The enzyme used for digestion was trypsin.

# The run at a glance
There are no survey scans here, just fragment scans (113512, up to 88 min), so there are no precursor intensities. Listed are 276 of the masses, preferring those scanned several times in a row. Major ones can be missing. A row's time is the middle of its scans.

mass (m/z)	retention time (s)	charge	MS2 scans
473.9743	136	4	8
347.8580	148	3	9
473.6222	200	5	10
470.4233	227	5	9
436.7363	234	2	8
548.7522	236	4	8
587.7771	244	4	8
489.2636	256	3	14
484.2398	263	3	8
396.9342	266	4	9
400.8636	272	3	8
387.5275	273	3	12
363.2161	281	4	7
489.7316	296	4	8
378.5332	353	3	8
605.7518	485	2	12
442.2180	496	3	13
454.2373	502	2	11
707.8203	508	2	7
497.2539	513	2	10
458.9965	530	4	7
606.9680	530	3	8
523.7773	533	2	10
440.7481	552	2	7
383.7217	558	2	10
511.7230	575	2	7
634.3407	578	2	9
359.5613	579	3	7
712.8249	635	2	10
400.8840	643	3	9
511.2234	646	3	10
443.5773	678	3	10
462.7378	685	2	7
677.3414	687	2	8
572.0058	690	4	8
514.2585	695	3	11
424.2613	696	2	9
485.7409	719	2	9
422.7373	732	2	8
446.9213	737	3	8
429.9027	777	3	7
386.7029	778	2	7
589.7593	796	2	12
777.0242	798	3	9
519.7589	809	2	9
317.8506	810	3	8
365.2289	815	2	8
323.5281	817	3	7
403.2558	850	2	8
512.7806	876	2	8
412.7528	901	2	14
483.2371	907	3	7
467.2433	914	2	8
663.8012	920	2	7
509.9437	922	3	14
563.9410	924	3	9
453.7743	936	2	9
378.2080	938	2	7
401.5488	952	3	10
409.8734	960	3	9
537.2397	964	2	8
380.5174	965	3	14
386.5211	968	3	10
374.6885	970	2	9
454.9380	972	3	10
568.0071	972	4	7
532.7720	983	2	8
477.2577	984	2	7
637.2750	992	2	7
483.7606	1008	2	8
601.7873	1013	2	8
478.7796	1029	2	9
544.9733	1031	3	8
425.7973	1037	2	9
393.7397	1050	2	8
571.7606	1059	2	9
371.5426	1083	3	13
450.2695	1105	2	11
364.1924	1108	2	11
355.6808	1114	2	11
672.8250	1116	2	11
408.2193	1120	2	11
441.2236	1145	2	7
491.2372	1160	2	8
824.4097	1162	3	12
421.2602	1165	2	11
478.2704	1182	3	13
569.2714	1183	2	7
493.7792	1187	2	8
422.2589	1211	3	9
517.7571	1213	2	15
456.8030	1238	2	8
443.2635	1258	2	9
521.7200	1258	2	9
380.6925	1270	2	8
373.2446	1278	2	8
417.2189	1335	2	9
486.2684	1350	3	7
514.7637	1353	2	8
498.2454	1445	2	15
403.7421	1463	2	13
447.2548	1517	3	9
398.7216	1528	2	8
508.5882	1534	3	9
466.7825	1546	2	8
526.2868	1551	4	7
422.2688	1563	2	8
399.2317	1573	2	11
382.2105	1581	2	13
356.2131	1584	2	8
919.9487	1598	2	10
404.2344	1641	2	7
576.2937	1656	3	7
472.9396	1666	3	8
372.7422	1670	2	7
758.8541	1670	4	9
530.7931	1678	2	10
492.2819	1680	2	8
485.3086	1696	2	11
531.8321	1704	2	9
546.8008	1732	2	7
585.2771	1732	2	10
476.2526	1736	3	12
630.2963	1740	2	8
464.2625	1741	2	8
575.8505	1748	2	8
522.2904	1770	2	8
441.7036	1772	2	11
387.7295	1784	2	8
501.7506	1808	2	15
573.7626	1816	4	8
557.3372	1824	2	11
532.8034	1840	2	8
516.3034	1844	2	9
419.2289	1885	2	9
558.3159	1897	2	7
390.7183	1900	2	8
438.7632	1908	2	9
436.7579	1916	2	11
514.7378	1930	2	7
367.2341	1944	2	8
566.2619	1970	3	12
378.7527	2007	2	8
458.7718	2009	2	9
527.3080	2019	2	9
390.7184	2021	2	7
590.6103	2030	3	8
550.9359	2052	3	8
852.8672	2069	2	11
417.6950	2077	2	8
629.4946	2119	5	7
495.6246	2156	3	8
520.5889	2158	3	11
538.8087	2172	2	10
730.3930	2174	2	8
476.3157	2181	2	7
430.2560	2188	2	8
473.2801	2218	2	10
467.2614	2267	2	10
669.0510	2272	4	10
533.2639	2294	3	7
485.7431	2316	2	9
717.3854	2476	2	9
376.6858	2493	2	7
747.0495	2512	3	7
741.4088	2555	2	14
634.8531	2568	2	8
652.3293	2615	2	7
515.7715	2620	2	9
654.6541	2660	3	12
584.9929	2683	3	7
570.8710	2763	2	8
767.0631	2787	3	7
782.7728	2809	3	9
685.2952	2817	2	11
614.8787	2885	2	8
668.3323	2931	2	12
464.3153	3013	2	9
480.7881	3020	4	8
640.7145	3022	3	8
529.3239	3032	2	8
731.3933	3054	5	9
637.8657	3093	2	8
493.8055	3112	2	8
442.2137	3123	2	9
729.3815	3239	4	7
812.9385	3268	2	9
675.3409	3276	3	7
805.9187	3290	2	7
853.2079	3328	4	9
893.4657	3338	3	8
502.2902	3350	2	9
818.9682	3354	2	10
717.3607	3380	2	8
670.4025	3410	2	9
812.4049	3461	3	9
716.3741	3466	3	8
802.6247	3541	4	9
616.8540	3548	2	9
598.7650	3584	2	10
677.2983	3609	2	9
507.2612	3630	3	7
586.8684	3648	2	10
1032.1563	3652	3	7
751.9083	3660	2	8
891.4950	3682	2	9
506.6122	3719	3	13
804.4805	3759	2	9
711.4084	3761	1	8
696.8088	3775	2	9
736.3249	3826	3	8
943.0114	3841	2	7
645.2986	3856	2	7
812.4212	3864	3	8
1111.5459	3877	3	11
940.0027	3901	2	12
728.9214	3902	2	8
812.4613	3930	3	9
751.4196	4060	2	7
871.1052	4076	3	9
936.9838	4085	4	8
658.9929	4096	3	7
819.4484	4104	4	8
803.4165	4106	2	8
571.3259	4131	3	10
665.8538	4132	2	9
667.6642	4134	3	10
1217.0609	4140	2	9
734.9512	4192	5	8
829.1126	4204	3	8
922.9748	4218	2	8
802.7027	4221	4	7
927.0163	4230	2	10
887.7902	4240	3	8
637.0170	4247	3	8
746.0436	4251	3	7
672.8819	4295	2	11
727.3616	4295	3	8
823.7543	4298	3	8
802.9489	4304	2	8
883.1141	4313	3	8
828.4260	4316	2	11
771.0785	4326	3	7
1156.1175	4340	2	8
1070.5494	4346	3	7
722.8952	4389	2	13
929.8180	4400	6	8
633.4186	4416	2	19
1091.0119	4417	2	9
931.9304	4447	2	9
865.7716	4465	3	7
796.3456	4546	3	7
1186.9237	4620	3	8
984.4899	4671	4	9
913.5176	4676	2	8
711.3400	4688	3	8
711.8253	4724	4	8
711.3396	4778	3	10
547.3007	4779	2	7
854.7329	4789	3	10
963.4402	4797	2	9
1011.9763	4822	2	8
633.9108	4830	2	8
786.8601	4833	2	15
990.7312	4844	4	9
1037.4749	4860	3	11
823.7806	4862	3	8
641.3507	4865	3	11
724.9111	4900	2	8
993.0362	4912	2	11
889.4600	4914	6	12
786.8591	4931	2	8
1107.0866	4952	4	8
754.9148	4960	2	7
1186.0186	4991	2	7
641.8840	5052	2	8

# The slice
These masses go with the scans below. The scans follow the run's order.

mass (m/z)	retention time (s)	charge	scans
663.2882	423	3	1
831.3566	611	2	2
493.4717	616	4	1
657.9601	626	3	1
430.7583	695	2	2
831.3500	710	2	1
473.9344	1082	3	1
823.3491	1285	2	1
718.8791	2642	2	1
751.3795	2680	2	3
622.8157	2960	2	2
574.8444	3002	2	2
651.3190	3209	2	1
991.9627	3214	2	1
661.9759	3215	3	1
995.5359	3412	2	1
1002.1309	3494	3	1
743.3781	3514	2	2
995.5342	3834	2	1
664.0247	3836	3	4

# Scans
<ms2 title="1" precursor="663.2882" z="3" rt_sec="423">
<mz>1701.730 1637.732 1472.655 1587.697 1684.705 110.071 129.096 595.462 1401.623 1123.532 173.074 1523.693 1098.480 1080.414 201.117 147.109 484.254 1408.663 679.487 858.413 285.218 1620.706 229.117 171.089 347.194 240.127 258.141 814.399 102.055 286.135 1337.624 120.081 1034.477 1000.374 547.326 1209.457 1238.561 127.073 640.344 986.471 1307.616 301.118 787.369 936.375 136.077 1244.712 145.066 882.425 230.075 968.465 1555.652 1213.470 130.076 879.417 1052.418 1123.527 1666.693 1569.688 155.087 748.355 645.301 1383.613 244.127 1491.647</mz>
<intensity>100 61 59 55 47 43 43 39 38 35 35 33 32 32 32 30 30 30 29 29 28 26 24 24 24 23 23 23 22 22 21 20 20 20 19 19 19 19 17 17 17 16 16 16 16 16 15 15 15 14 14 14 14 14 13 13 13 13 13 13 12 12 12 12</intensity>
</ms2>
Putative IDs:
1. DGLN(deam)DAYDHQAM(ox)GVHAEK [65%]
2. DGLNDAYDHQAM(ox)GVHAEK isolated at M+1 [20%]
Fragment matches (best match): [(347.194, "y3"), (484.254, "y4"), (640.344, "y6"), (787.369, "y7"), (858.413, "y8"), (986.471, "y9"), (1123.532, "y10"), (1238.561, "y11"), (1401.623, "y12"), (1472.655, "y13"), (1587.697, "y14"), (286.135, "b3"), (968.465, "y9-H2O"), (1337.624, "y12-CH4SO"), (1383.613, "y12-H2O"), (1408.663, "y13-CH4SO"), (1523.693, "y14-CH4SO"), (1569.688, "y14-H2O"), (1684.705, "y15-H2O"), (258.141, "a3"), (102.055, "imm. E"), (110.071, "imm. H"), (136.077, "imm. Y")]

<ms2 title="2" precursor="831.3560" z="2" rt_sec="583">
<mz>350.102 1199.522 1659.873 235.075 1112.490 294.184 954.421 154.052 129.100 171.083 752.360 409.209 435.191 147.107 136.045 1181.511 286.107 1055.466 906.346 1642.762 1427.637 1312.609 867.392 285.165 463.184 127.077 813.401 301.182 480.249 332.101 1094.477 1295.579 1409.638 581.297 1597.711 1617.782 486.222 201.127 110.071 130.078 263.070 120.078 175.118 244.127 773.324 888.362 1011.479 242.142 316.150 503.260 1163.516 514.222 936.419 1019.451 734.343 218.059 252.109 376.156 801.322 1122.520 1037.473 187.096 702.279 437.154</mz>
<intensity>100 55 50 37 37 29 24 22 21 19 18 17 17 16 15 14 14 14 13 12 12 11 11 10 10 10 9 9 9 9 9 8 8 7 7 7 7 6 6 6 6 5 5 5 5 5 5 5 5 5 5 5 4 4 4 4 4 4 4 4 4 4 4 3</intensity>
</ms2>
Putative IDs:
1. SM(ox)DLSGTSDGNTAN(deam)FK [99%]
Fragment matches: [(294.184, "y2"), (409.209, "y3"), (480.249, "y4"), (581.297, "y5"), (752.360, "y7"), (867.392, "y8"), (954.421, "y9"), (1055.466, "y10"), (1112.490, "y11"), (1199.522, "y12"), (1312.609, "y13"), (1427.637, "y14"), (235.075, "b2"), (350.102, "b3"), (463.184, "b4"), (734.343, "y7-H2O"), (936.419, "y9-H2O"), (1094.477, "y11-H2O"), (1181.511, "y12-H2O"), (1295.579, "y13-NH3"), (1409.638, "y14-H2O"), (286.107, "b3-CH4SO"), (486.222, "b5-CH4SO"), (435.191, "a4"), (263.070, "internal-M(ox)D"), (316.150, "internal-DLS"), (376.156, "internal-M(ox)DL")]

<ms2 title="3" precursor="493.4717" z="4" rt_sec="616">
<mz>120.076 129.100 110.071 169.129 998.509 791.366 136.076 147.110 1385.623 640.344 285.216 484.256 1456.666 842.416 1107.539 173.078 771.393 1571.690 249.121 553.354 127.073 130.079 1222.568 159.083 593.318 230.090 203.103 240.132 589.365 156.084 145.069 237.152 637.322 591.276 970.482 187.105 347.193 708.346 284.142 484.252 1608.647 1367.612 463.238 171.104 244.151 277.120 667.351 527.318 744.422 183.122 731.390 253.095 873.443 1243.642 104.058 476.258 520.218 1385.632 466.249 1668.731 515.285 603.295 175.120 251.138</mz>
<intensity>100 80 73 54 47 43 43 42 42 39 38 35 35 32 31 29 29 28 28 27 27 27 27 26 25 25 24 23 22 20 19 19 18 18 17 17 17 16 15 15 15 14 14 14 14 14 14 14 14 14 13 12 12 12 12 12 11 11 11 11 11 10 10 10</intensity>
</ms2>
Putative IDs:
1. DGLNDAYDHQAMGVHAEK [99%]
Fragment matches: [(347.193, "y3"), (484.252, "y4"), (640.344, "y6"), (771.393, "y7"), (842.416, "y8"), (970.482, "y9"), (1107.539, "y10"), (1222.568, "y11"), (1385.623, "y12"), (1456.666, "y13"), (1571.690, "y14"), (1367.612, "y12-H2O"), (1668.731, "y15-NH3"), (110.071, "imm. H"), (136.076, "imm. Y")]

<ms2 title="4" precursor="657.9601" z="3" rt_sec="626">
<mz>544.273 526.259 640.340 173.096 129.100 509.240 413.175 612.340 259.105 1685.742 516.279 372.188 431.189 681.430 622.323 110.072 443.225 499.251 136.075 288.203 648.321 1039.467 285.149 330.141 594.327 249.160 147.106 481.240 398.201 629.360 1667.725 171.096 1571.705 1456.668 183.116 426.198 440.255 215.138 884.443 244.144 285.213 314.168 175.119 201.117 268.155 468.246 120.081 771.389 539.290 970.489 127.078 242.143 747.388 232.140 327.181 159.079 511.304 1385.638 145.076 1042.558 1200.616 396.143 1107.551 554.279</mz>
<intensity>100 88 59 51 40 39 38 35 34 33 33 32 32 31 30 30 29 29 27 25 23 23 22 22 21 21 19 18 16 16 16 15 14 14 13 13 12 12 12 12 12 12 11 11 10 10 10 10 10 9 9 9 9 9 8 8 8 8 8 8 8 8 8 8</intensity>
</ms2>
Putative IDs:
1. DGLNDAYDHQAMGVHAEK isolated at M+1 [85%]
2. none of these [15%]
Fragment matches: [(640.340, "y6"), (771.389, "y7"), (970.489, "y9"), (1107.551, "y10"), (554.279, "y10(2+)"), (1385.638, "y12"), (1456.668, "y13"), (1571.705, "y14"), (1685.742, "y15"), (1667.725, "y15-H2O"), (110.072, "imm. H"), (136.075, "imm. Y")]

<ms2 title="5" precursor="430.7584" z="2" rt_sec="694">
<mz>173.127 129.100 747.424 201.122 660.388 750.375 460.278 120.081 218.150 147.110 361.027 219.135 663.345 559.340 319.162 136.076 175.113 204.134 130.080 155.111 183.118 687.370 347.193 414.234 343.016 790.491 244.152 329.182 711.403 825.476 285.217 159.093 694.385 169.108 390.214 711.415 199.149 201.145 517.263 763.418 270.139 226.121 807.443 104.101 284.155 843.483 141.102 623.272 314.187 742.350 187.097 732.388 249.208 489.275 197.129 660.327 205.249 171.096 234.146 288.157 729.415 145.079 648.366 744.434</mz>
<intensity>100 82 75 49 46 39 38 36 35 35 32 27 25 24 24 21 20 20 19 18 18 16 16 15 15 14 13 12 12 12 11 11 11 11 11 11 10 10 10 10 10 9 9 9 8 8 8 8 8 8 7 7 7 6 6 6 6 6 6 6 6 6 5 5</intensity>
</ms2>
Putative IDs:
1. LSTVLEAK [99%]
Fragment matches: [(218.150, "y2"), (347.193, "y3"), (460.278, "y4"), (559.340, "y5"), (660.388, "y6"), (747.424, "y7"), (201.122, "b2"), (329.182, "y3-H2O"), (729.415, "y7-H2O"), (284.155, "b3-H2O"), (173.127, "a2"), (288.157, "internal-STV")]

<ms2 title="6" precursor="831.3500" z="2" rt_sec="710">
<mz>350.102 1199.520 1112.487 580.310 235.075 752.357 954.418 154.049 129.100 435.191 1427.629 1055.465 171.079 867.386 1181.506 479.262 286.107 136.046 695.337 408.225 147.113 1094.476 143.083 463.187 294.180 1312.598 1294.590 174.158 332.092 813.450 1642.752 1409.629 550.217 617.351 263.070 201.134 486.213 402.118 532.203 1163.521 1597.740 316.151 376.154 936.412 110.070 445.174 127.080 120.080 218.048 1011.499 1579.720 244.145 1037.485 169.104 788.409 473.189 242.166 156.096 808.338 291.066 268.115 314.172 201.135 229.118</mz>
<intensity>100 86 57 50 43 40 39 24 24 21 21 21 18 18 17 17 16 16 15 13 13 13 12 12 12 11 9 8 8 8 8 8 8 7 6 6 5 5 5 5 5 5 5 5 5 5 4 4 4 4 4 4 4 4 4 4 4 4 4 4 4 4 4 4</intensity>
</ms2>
Same precursor as scan 2, but 2 min later. A modification may sit on another residue here, which would move the fragments between the two sites. Shared peaks include scan 2's y7, y8, y9, y10, y11, y12, y13 and y14.
Putative IDs:
1. SM(ox)DLSGTSDGN(deam)TANFK [99%]
Fragment matches: [(147.113, "y1"), (294.180, "y2"), (408.225, "y3"), (479.262, "y4"), (580.310, "y5"), (695.337, "y6"), (752.357, "y7"), (867.386, "y8"), (954.418, "y9"), (1055.465, "y10"), (1112.487, "y11"), (1199.520, "y12"), (1312.598, "y13"), (1427.629, "y14"), (235.075, "b2"), (350.102, "b3"), (463.187, "b4"), (550.217, "b5"), (936.412, "y9-H2O"), (1094.476, "y11-H2O"), (1181.506, "y12-H2O"), (1294.590, "y13-H2O"), (1409.629, "y14-H2O"), (332.092, "b3-H2O"), (445.174, "b4-H2O"), (532.203, "b5-H2O"), (435.191, "a4"), (229.118, "internal-DL"), (263.070, "internal-M(ox)D"), (316.151, "internal-DLS"), (376.154, "internal-M(ox)DL"), (120.080, "imm. F")]

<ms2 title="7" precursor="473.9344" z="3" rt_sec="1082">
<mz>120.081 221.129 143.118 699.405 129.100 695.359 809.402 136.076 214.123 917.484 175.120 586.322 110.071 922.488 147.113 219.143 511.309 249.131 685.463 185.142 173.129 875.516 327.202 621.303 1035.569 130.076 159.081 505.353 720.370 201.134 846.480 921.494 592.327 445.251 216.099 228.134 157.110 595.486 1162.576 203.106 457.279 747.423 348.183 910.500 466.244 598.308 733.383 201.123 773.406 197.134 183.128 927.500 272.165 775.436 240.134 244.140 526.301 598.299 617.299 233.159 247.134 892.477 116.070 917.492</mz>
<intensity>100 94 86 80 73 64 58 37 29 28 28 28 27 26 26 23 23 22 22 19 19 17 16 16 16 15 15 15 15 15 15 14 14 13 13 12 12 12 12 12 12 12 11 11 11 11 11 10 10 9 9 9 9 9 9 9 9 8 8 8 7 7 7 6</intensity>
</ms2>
Putative IDs:
1. GLGGVLINPHTGQR isolated at M+1 [99%]
Fragment matches: [(175.120, "y1"), (598.308, "y5"), (695.359, "y6"), (348.183, "y6(2+)"), (809.402, "y7"), (922.488, "y8"), (1035.569, "y9"), (228.134, "b3"), (157.110, "y1-H2O"), (143.118, "a2"), (327.202, "internal-LGGV"), (110.071, "imm. H")]

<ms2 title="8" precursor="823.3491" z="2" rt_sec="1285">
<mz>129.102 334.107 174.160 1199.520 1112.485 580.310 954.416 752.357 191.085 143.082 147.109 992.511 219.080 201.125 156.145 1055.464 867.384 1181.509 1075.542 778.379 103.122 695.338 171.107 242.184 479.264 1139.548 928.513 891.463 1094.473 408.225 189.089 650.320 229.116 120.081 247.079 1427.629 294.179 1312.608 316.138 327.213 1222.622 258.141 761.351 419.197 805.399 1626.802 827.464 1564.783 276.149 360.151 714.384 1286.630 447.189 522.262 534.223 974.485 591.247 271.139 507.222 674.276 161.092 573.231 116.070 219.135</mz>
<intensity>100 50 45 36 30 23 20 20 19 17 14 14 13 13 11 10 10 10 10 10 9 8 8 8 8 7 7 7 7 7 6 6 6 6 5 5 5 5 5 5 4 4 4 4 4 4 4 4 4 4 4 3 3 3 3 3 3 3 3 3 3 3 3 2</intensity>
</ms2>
Relative to scan 6, this peptide measures about 16.00 Da lighter. Shared peaks include that scan's y7, y8, y9, y10, y11, y12, y13 and y14. Moved by the same mass: that scan's b2 to 219.080, b3 to 334.107, b4 to 447.189, b5 to 534.223.
Putative IDs:
1. SMDLSGTSDGN(deam)TANFK [99%]
Fragment matches: [(294.179, "y2"), (408.225, "y3"), (479.264, "y4"), (580.310, "y5"), (695.338, "y6"), (752.357, "y7"), (867.384, "y8"), (954.416, "y9"), (1055.464, "y10"), (1112.485, "y11"), (1199.520, "y12"), (1312.608, "y13"), (1427.629, "y14"), (219.080, "b2"), (334.107, "b3"), (447.189, "b4"), (534.223, "b5"), (591.247, "b6"), (129.102, "y1-H2O"), (1094.473, "y11-H2O"), (1181.509, "y12-H2O"), (573.231, "b6-H2O"), (674.276, "b7-H2O"), (191.085, "a2"), (419.197, "a4"), (201.125, "internal-LS"), (120.081, "imm. F")]

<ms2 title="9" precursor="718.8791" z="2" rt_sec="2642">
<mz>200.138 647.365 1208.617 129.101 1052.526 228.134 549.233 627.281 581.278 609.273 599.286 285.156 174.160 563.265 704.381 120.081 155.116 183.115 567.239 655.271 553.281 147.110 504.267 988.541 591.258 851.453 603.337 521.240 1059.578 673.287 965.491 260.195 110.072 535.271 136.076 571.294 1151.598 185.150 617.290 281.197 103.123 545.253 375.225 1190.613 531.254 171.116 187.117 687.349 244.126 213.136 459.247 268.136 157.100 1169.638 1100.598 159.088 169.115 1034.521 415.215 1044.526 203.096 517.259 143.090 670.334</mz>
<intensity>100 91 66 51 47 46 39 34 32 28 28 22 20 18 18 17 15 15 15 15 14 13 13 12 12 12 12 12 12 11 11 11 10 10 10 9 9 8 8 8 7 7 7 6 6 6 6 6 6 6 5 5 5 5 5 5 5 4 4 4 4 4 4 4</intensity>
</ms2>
Putative IDs:
1. NIGVSNFTVEDLK isolated at M+1 [99%]
Fragment matches: [(147.110, "y1"), (260.195, "y2"), (375.225, "y3"), (504.267, "y4"), (603.337, "y5"), (704.381, "y6"), (851.453, "y7"), (965.491, "y8"), (1052.526, "y9"), (1151.598, "y10"), (1208.617, "y11"), (228.134, "b2"), (285.156, "b3"), (687.349, "y6-NH3"), (1034.521, "y9-H2O"), (1190.613, "y11-H2O"), (200.138, "a2"), (120.081, "imm. F")]

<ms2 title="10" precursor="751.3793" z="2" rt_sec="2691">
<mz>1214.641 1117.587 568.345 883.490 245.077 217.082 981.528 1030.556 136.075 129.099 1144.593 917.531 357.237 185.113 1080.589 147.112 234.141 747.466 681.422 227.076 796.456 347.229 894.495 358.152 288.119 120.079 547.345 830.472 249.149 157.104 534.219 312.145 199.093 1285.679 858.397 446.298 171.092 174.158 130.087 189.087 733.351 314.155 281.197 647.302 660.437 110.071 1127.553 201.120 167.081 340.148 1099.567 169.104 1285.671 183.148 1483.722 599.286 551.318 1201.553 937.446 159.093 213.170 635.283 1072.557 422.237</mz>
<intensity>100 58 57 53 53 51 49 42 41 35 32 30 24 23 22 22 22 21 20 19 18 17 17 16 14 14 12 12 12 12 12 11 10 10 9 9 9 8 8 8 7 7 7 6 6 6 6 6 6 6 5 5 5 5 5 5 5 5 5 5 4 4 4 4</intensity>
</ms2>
Putative IDs:
1. EDIYSM(ox)SLTVLSK [99%]
Fragment matches: [(147.112, "y1"), (347.229, "y3"), (446.298, "y4"), (547.345, "y5"), (747.466, "y7"), (894.495, "y8"), (981.528, "y9"), (1144.593, "y10"), (245.077, "b2"), (130.087, "y1-NH3"), (917.531, "y9-CH4SO"), (1080.589, "y10-CH4SO"), (340.148, "b3-H2O"), (217.082, "a2"), (136.075, "imm. Y")]

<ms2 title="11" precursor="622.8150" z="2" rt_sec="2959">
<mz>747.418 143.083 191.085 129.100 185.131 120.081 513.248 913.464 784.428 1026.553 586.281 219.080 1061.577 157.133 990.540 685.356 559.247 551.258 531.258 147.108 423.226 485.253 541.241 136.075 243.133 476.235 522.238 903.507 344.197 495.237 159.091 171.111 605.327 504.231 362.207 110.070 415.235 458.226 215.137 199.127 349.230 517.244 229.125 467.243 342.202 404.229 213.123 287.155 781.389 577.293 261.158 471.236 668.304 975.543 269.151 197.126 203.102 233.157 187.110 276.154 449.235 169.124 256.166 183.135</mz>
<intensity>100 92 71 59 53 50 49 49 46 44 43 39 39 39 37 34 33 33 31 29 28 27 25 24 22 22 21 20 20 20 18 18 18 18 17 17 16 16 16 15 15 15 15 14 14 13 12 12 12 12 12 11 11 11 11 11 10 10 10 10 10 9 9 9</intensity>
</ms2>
Putative IDs:
1. SMLEVVYFEK [99%]
Fragment matches: [(276.154, "y2"), (423.226, "y3"), (586.281, "y4"), (685.356, "y5"), (784.428, "y6"), (913.464, "y7"), (1026.553, "y8"), (219.080, "b2"), (191.085, "a2"), (342.202, "internal-LEV"), (362.207, "internal-VVY"), (120.081, "imm. F"), (136.075, "imm. Y")]

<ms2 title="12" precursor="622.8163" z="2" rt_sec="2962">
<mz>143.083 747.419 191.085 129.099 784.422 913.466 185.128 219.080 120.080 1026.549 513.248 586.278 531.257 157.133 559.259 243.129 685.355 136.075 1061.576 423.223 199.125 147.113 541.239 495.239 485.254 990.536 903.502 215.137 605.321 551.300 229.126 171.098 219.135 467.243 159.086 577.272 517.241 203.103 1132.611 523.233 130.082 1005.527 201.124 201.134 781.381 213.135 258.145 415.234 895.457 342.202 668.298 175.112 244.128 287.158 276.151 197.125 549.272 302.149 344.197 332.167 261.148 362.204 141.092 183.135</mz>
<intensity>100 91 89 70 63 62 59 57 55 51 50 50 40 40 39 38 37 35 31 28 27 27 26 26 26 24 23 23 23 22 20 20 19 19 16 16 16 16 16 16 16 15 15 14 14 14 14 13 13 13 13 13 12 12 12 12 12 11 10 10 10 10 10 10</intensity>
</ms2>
The same precursor as scan 11 and at about the same time. Recurring here: that scan's b2, y3, y5, y6, y7 and y8.
Putative IDs:
1. SMLEVVYFEK [99%]
Fragment matches: [(147.113, "y1"), (423.223, "y3"), (685.355, "y5"), (784.422, "y6"), (913.466, "y7"), (1026.549, "y8"), (219.080, "b2"), (332.167, "b3"), (258.145, "y2-H2O"), (895.457, "y7-H2O"), (191.085, "a2"), (342.202, "internal-LEV"), (362.204, "internal-VVY"), (120.080, "imm. F"), (136.075, "imm. Y")]

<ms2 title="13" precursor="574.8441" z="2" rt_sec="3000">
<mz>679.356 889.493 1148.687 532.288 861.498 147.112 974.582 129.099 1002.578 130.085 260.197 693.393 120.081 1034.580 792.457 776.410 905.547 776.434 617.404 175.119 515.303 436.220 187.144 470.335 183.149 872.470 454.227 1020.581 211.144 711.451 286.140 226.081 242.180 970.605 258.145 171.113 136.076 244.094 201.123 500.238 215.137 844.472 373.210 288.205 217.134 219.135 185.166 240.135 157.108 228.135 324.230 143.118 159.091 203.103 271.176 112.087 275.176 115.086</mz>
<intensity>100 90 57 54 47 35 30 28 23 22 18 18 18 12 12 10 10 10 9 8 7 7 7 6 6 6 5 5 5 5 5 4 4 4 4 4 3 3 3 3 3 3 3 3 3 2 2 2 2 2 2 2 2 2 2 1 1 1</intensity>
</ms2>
Putative IDs:
1. RIFDFPLIK [99%]
Fragment matches: [(147.112, "y1"), (260.197, "y2"), (470.335, "y4"), (617.404, "y5"), (532.288, "b4"), (679.356, "b5"), (776.410, "b6"), (889.493, "b7"), (1002.578, "b8"), (130.085, "y1-NH3"), (872.470, "b7-NH3"), (861.498, "a7"), (974.582, "a8"), (1148.687, "p"), (183.149, "internal-PL-CO"), (211.144, "internal-PL"), (324.230, "internal-PLI"), (112.087, "imm. R-NH3"), (120.081, "imm. F")]

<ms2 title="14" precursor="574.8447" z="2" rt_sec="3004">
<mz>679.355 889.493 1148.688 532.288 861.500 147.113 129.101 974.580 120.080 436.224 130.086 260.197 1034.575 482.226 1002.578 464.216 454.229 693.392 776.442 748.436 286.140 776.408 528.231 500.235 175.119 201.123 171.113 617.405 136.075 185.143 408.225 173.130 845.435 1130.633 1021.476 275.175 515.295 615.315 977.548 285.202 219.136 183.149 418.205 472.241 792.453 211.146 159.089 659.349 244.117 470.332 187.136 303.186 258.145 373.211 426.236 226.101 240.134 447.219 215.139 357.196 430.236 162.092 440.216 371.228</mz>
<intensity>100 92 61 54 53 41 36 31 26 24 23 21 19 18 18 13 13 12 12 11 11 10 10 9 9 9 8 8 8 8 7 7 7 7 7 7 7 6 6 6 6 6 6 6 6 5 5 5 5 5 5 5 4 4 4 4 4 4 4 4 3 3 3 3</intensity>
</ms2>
The same precursor as scan 13 and at about the same time. Recurring here: that scan's b5, b6, b7, b8, y1, y2, y4 and y5.
Putative IDs:
1. RIFDFPLIK [98%]
Fragment matches: [(147.113, "y1"), (260.197, "y2"), (470.332, "y4"), (617.405, "y5"), (532.288, "b4"), (679.355, "b5"), (776.408, "b6"), (889.493, "b7"), (1002.578, "b8"), (129.101, "y1-H2O"), (130.086, "y1-NH3"), (974.580, "y8-H2O"), (861.500, "a7"), (1148.688, "p"), (183.149, "internal-PL-CO"), (211.146, "internal-PL"), (120.080, "imm. F")]

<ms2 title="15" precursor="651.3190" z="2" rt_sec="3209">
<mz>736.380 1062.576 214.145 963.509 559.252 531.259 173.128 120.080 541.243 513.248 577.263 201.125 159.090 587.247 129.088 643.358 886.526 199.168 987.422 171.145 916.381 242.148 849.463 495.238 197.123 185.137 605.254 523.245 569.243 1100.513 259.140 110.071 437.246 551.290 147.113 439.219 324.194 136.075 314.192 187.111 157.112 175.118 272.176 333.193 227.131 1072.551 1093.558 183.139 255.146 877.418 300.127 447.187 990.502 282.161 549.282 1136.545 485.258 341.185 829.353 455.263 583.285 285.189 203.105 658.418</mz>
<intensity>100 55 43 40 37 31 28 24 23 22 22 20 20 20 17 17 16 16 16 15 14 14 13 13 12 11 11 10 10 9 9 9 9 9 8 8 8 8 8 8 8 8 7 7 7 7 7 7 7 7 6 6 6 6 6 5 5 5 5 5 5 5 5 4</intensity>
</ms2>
Putative IDs:
1. SLLASMDSYWK isolated at M+1 [95%]
Fragment matches: [(147.113, "y1"), (333.193, "y2"), (583.285, "y4"), (829.353, "y6"), (916.381, "y7"), (987.422, "y8"), (1100.513, "y9"), (201.125, "b2"), (173.128, "a2"), (136.075, "imm. Y"), (159.090, "imm. W")]

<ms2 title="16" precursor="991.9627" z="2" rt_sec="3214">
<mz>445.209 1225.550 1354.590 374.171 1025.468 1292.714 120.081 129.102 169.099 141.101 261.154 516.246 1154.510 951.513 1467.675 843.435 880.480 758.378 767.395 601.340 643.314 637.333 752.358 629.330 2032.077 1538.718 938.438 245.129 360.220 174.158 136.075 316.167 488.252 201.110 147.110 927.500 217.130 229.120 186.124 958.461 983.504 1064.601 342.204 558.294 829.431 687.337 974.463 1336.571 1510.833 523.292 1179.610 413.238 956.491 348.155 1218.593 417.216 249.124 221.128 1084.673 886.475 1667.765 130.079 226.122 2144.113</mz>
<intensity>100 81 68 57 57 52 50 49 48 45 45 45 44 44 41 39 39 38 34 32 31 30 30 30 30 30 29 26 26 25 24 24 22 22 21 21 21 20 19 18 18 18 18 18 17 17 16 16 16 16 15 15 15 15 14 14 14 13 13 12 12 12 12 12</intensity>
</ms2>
Putative IDs:
1. APFEALEAESWDNYVNK [99%]
Fragment matches: [(147.110, "y1"), (261.154, "y2"), (360.220, "y3"), (523.292, "y4"), (637.333, "y5"), (752.358, "y6"), (938.438, "y7"), (1025.468, "y8"), (1154.510, "y9"), (1225.550, "y10"), (1354.590, "y11"), (1467.675, "y12"), (1538.718, "y13"), (1667.765, "y14"), (169.099, "b2"), (316.167, "b3"), (445.209, "b4"), (516.246, "b5"), (629.330, "b6"), (758.378, "b7"), (958.461, "b9"), (129.102, "y1-H2O"), (1336.571, "y11-H2O"), (141.101, "a2"), (417.216, "a4"), (488.252, "a5"), (245.129, "internal-PF"), (348.155, "internal-FEA"), (374.171, "internal-PFE"), (558.294, "internal-PFEAL"), (687.337, "internal-PFEALE"), (120.081, "imm. F"), (136.075, "imm. Y")]

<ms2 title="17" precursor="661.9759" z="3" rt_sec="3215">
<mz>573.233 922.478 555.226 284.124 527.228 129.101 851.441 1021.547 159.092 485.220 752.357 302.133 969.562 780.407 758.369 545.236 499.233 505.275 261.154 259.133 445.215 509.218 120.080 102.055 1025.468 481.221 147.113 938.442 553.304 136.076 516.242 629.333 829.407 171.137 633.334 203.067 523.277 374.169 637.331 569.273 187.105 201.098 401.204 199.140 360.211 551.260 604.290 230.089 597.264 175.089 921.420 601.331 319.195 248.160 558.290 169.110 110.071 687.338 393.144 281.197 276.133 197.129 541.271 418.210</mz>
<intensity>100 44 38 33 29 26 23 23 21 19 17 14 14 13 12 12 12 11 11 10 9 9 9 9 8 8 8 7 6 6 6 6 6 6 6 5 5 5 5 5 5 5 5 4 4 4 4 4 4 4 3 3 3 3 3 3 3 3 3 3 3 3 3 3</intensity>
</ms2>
Putative IDs:
1. APFEALEAESWDNYVNK isolated at M+1 [99%]
Fragment matches: [(147.113, "y1"), (261.154, "y2"), (523.277, "y4"), (637.331, "y5"), (752.357, "y6"), (938.442, "y7"), (1025.468, "y8"), (445.215, "b4"), (516.242, "b5"), (629.333, "b6"), (758.369, "b7"), (829.407, "b8"), (129.101, "y1-H2O"), (505.275, "y4-H2O"), (921.420, "y7-NH3"), (601.331, "a6"), (374.169, "internal-PFE"), (558.290, "internal-PFEAL"), (687.338, "internal-PFEALE"), (102.055, "imm. E"), (120.080, "imm. F"), (136.076, "imm. Y"), (159.092, "imm. W")]

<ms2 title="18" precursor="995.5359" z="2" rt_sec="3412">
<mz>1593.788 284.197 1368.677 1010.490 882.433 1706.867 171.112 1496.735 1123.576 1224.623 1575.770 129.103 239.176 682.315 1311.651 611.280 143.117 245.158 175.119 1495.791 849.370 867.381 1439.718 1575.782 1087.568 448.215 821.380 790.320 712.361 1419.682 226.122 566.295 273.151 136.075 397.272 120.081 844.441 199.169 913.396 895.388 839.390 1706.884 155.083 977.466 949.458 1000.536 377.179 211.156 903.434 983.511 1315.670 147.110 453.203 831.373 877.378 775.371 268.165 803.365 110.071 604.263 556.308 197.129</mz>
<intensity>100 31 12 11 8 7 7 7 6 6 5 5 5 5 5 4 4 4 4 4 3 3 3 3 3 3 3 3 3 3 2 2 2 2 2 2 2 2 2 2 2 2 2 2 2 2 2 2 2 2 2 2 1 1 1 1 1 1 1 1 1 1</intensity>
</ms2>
Putative IDs:
1. GIILPGAGSTIQSLAYASDR [99%]
Fragment matches: [(175.119, "y1"), (377.179, "y3"), (448.215, "y4"), (611.280, "y5"), (682.315, "y6"), (882.433, "y8"), (1010.490, "y9"), (1123.576, "y10"), (1224.623, "y11"), (1311.651, "y12"), (1368.677, "y13"), (1439.718, "y14"), (1496.735, "y15"), (1593.788, "y16"), (1706.867, "y17"), (171.112, "b2"), (284.197, "b3"), (1575.782, "y16-H2O"), (143.117, "a2"), (155.083, "internal-PG"), (268.165, "internal-LPG"), (136.075, "imm. Y")]

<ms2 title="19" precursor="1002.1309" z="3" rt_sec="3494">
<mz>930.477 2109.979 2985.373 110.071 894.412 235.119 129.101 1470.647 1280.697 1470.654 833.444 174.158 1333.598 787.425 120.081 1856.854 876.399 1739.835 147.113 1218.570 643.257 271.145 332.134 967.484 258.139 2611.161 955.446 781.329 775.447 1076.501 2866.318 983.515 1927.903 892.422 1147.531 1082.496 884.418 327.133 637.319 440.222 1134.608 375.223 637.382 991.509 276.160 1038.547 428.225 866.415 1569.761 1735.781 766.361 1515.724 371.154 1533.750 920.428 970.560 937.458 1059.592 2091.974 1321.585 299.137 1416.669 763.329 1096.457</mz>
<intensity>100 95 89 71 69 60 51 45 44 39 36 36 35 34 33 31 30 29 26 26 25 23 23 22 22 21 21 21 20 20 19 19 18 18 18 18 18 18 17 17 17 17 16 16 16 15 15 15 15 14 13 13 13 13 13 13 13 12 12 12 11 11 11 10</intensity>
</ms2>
Putative IDs:
1. HPDSASWLPGTDGLVHDAAFYEFDVEK isolated at M+1 [99%]
Fragment matches: [(147.113, "y1"), (276.160, "y2"), (375.223, "y3"), (637.319, "y5"), (766.361, "y6"), (1076.501, "y8"), (1147.531, "y9"), (1218.570, "y10"), (1333.598, "y11"), (1470.654, "y12"), (1739.835, "y15"), (2109.979, "y19"), (2866.318, "y26"), (235.119, "b2"), (781.329, "b7"), (894.412, "b8"), (1321.585, "b13"), (1533.750, "b15"), (1856.854, "b18"), (1927.903, "b19"), (2091.974, "y19-H2O"), (332.134, "b3-H2O"), (876.399, "b8-H2O"), (1416.669, "b14-H2O"), (1515.724, "b15-H2O"), (884.418, "b17-H2O(2+)"), (955.446, "b19-H2O(2+)"), (2611.161, "b24-H2O"), (866.415, "a8"), (371.154, "internal-PDSA"), (110.071, "imm. H"), (120.081, "imm. F")]

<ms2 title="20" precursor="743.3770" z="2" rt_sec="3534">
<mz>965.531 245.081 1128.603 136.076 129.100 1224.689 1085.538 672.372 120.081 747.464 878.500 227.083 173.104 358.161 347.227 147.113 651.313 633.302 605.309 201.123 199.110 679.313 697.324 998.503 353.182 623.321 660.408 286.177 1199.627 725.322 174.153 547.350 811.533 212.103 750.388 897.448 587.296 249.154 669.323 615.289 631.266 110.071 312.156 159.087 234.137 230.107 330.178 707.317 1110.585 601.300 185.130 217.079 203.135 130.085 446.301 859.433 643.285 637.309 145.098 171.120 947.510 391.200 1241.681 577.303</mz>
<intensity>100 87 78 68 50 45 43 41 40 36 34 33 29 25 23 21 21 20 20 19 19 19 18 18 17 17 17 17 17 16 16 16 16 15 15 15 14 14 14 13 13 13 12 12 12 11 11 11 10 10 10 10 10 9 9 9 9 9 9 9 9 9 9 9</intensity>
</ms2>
Against scan 10, the neutral mass is about 16.00 Da lighter. Shared peaks include scan 10's b2, y1, y3, y4, y5 and y7. Moved by the same mass: that scan's y8 to 878.500, y9 to 965.531, y10 to 1128.603.
Putative IDs:
1. EDIYSMSLTVLSK [99%]
Fragment matches: [(147.113, "y1"), (347.227, "y3"), (446.301, "y4"), (547.350, "y5"), (747.464, "y7"), (878.500, "y8"), (965.531, "y9"), (1128.603, "y10"), (1241.681, "y11"), (245.081, "b2"), (358.161, "b3"), (130.085, "y1-NH3"), (947.510, "y9-H2O"), (1110.585, "y10-H2O"), (217.079, "a2"), (136.076, "imm. Y")]

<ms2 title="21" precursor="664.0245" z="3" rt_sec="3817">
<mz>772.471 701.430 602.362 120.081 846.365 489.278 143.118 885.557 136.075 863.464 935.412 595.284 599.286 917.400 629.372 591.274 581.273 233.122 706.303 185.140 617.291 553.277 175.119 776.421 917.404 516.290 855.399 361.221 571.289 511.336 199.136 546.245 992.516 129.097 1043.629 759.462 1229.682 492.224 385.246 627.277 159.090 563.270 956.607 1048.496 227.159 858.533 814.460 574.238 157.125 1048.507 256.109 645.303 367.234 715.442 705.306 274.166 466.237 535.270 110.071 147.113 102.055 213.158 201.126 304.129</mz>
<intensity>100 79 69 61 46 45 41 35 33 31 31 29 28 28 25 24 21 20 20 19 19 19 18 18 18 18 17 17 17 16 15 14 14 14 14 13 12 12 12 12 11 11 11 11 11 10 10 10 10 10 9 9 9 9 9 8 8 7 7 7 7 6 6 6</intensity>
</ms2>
Putative IDs:
1. GIPSGSYVDASALAVIQSVR [99%]
Fragment matches: [(175.119, "y1"), (361.221, "y3"), (489.278, "y4"), (602.362, "y5"), (701.430, "y6"), (772.471, "y7"), (885.557, "y8"), (956.607, "y9"), (1043.629, "y10"), (1229.682, "y12"), (143.118, "a2"), (136.075, "imm. Y")]

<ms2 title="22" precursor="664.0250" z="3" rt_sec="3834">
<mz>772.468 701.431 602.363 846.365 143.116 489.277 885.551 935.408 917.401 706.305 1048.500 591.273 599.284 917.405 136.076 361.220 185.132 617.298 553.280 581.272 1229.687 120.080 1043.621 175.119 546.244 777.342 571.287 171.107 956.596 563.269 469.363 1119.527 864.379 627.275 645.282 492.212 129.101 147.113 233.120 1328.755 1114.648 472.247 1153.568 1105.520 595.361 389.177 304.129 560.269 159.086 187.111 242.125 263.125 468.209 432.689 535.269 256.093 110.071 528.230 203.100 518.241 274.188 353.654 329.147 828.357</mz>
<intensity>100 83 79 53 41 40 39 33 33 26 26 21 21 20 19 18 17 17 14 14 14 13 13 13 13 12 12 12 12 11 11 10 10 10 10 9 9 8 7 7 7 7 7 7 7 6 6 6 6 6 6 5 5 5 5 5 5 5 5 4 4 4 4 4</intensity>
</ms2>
The same precursor as scan 21 and at about the same time. Recurring here: scan 21's y4, y5, y6, y7, y8, y9, y10 and y12.
Putative IDs:
1. GIPSGSYVDASALAVIQSVR [99%]
Fragment matches: [(175.119, "y1"), (274.188, "y2"), (361.220, "y3"), (489.277, "y4"), (602.363, "y5"), (701.431, "y6"), (772.468, "y7"), (885.551, "y8"), (956.596, "y9"), (1043.621, "y10"), (1114.648, "y11"), (1229.687, "y12"), (1328.755, "y13"), (1105.520, "b12"), (472.247, "y4-NH3"), (143.116, "a2"), (329.147, "internal-PSGS"), (492.212, "internal-PSGSY"), (591.273, "internal-PSGSYV"), (136.076, "imm. Y")]

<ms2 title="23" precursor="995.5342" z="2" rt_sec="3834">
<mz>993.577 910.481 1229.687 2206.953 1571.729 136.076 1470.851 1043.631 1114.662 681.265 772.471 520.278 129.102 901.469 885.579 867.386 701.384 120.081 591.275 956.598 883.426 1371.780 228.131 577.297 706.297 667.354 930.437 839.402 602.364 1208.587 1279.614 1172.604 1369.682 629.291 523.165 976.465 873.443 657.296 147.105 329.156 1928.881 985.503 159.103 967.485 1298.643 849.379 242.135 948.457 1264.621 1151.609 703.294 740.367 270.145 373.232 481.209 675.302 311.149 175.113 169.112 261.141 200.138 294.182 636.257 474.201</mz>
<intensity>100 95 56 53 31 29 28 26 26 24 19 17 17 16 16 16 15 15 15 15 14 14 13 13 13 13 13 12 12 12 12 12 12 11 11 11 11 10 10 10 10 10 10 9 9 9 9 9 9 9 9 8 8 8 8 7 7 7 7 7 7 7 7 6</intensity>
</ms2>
Same neutral mass as scan 22, at another charge and at about the same time. Shared peaks include that scan's y5, y7, y9, y10, y11 and y12.
Putative IDs:
1. GIPSGSYVDASALAVIQSVR [90%]
Fragment matches: [(602.364, "y5"), (772.471, "y7"), (956.598, "y9"), (1043.631, "y10"), (1114.662, "y11"), (1229.687, "y12"), (910.481, "y18(2+)"), (901.469, "y18-H2O(2+)"), (591.275, "internal-PSGSYV"), (136.076, "imm. Y")]

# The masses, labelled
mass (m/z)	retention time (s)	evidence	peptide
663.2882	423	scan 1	DGLN(deam)DAYDHQAM(ox)GVHAEK (uncertain)
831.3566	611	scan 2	SM(ox)DLSGTSDGNTAN(deam)FK
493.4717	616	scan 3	DGLNDAYDHQAMGVHAEK
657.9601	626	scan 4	DGLNDAYDHQAMGVHAEK isolated at M+1
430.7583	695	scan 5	LSTVLEAK
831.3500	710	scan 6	SM(ox)DLSGTSDGN(deam)TANFK
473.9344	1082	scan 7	GLGGVLINPHTGQR isolated at M+1
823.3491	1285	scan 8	SMDLSGTSDGN(deam)TANFK
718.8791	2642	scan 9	NIGVSNFTVEDLK isolated at M+1
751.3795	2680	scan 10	EDIYSM(ox)SLTVLSK
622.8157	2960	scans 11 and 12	SMLEVVYFEK
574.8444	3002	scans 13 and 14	RIFDFPLIK
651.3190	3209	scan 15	SLLASMDSYWK isolated at M+1
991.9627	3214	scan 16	APFEALEAESWDNYVNK
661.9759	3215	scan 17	APFEALEAESWDNYVNK isolated at M+1
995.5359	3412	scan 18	GIILPGAGSTIQSLAYASDR
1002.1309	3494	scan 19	HPDSASWLPGTDGLVHDAAFYEFDVEK isolated at M+1
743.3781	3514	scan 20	EDIYSMSLTVLSK
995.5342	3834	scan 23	GIPSGSYVDASALAVIQSVR
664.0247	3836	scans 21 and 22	GIPSGSYVDASALAVIQSVR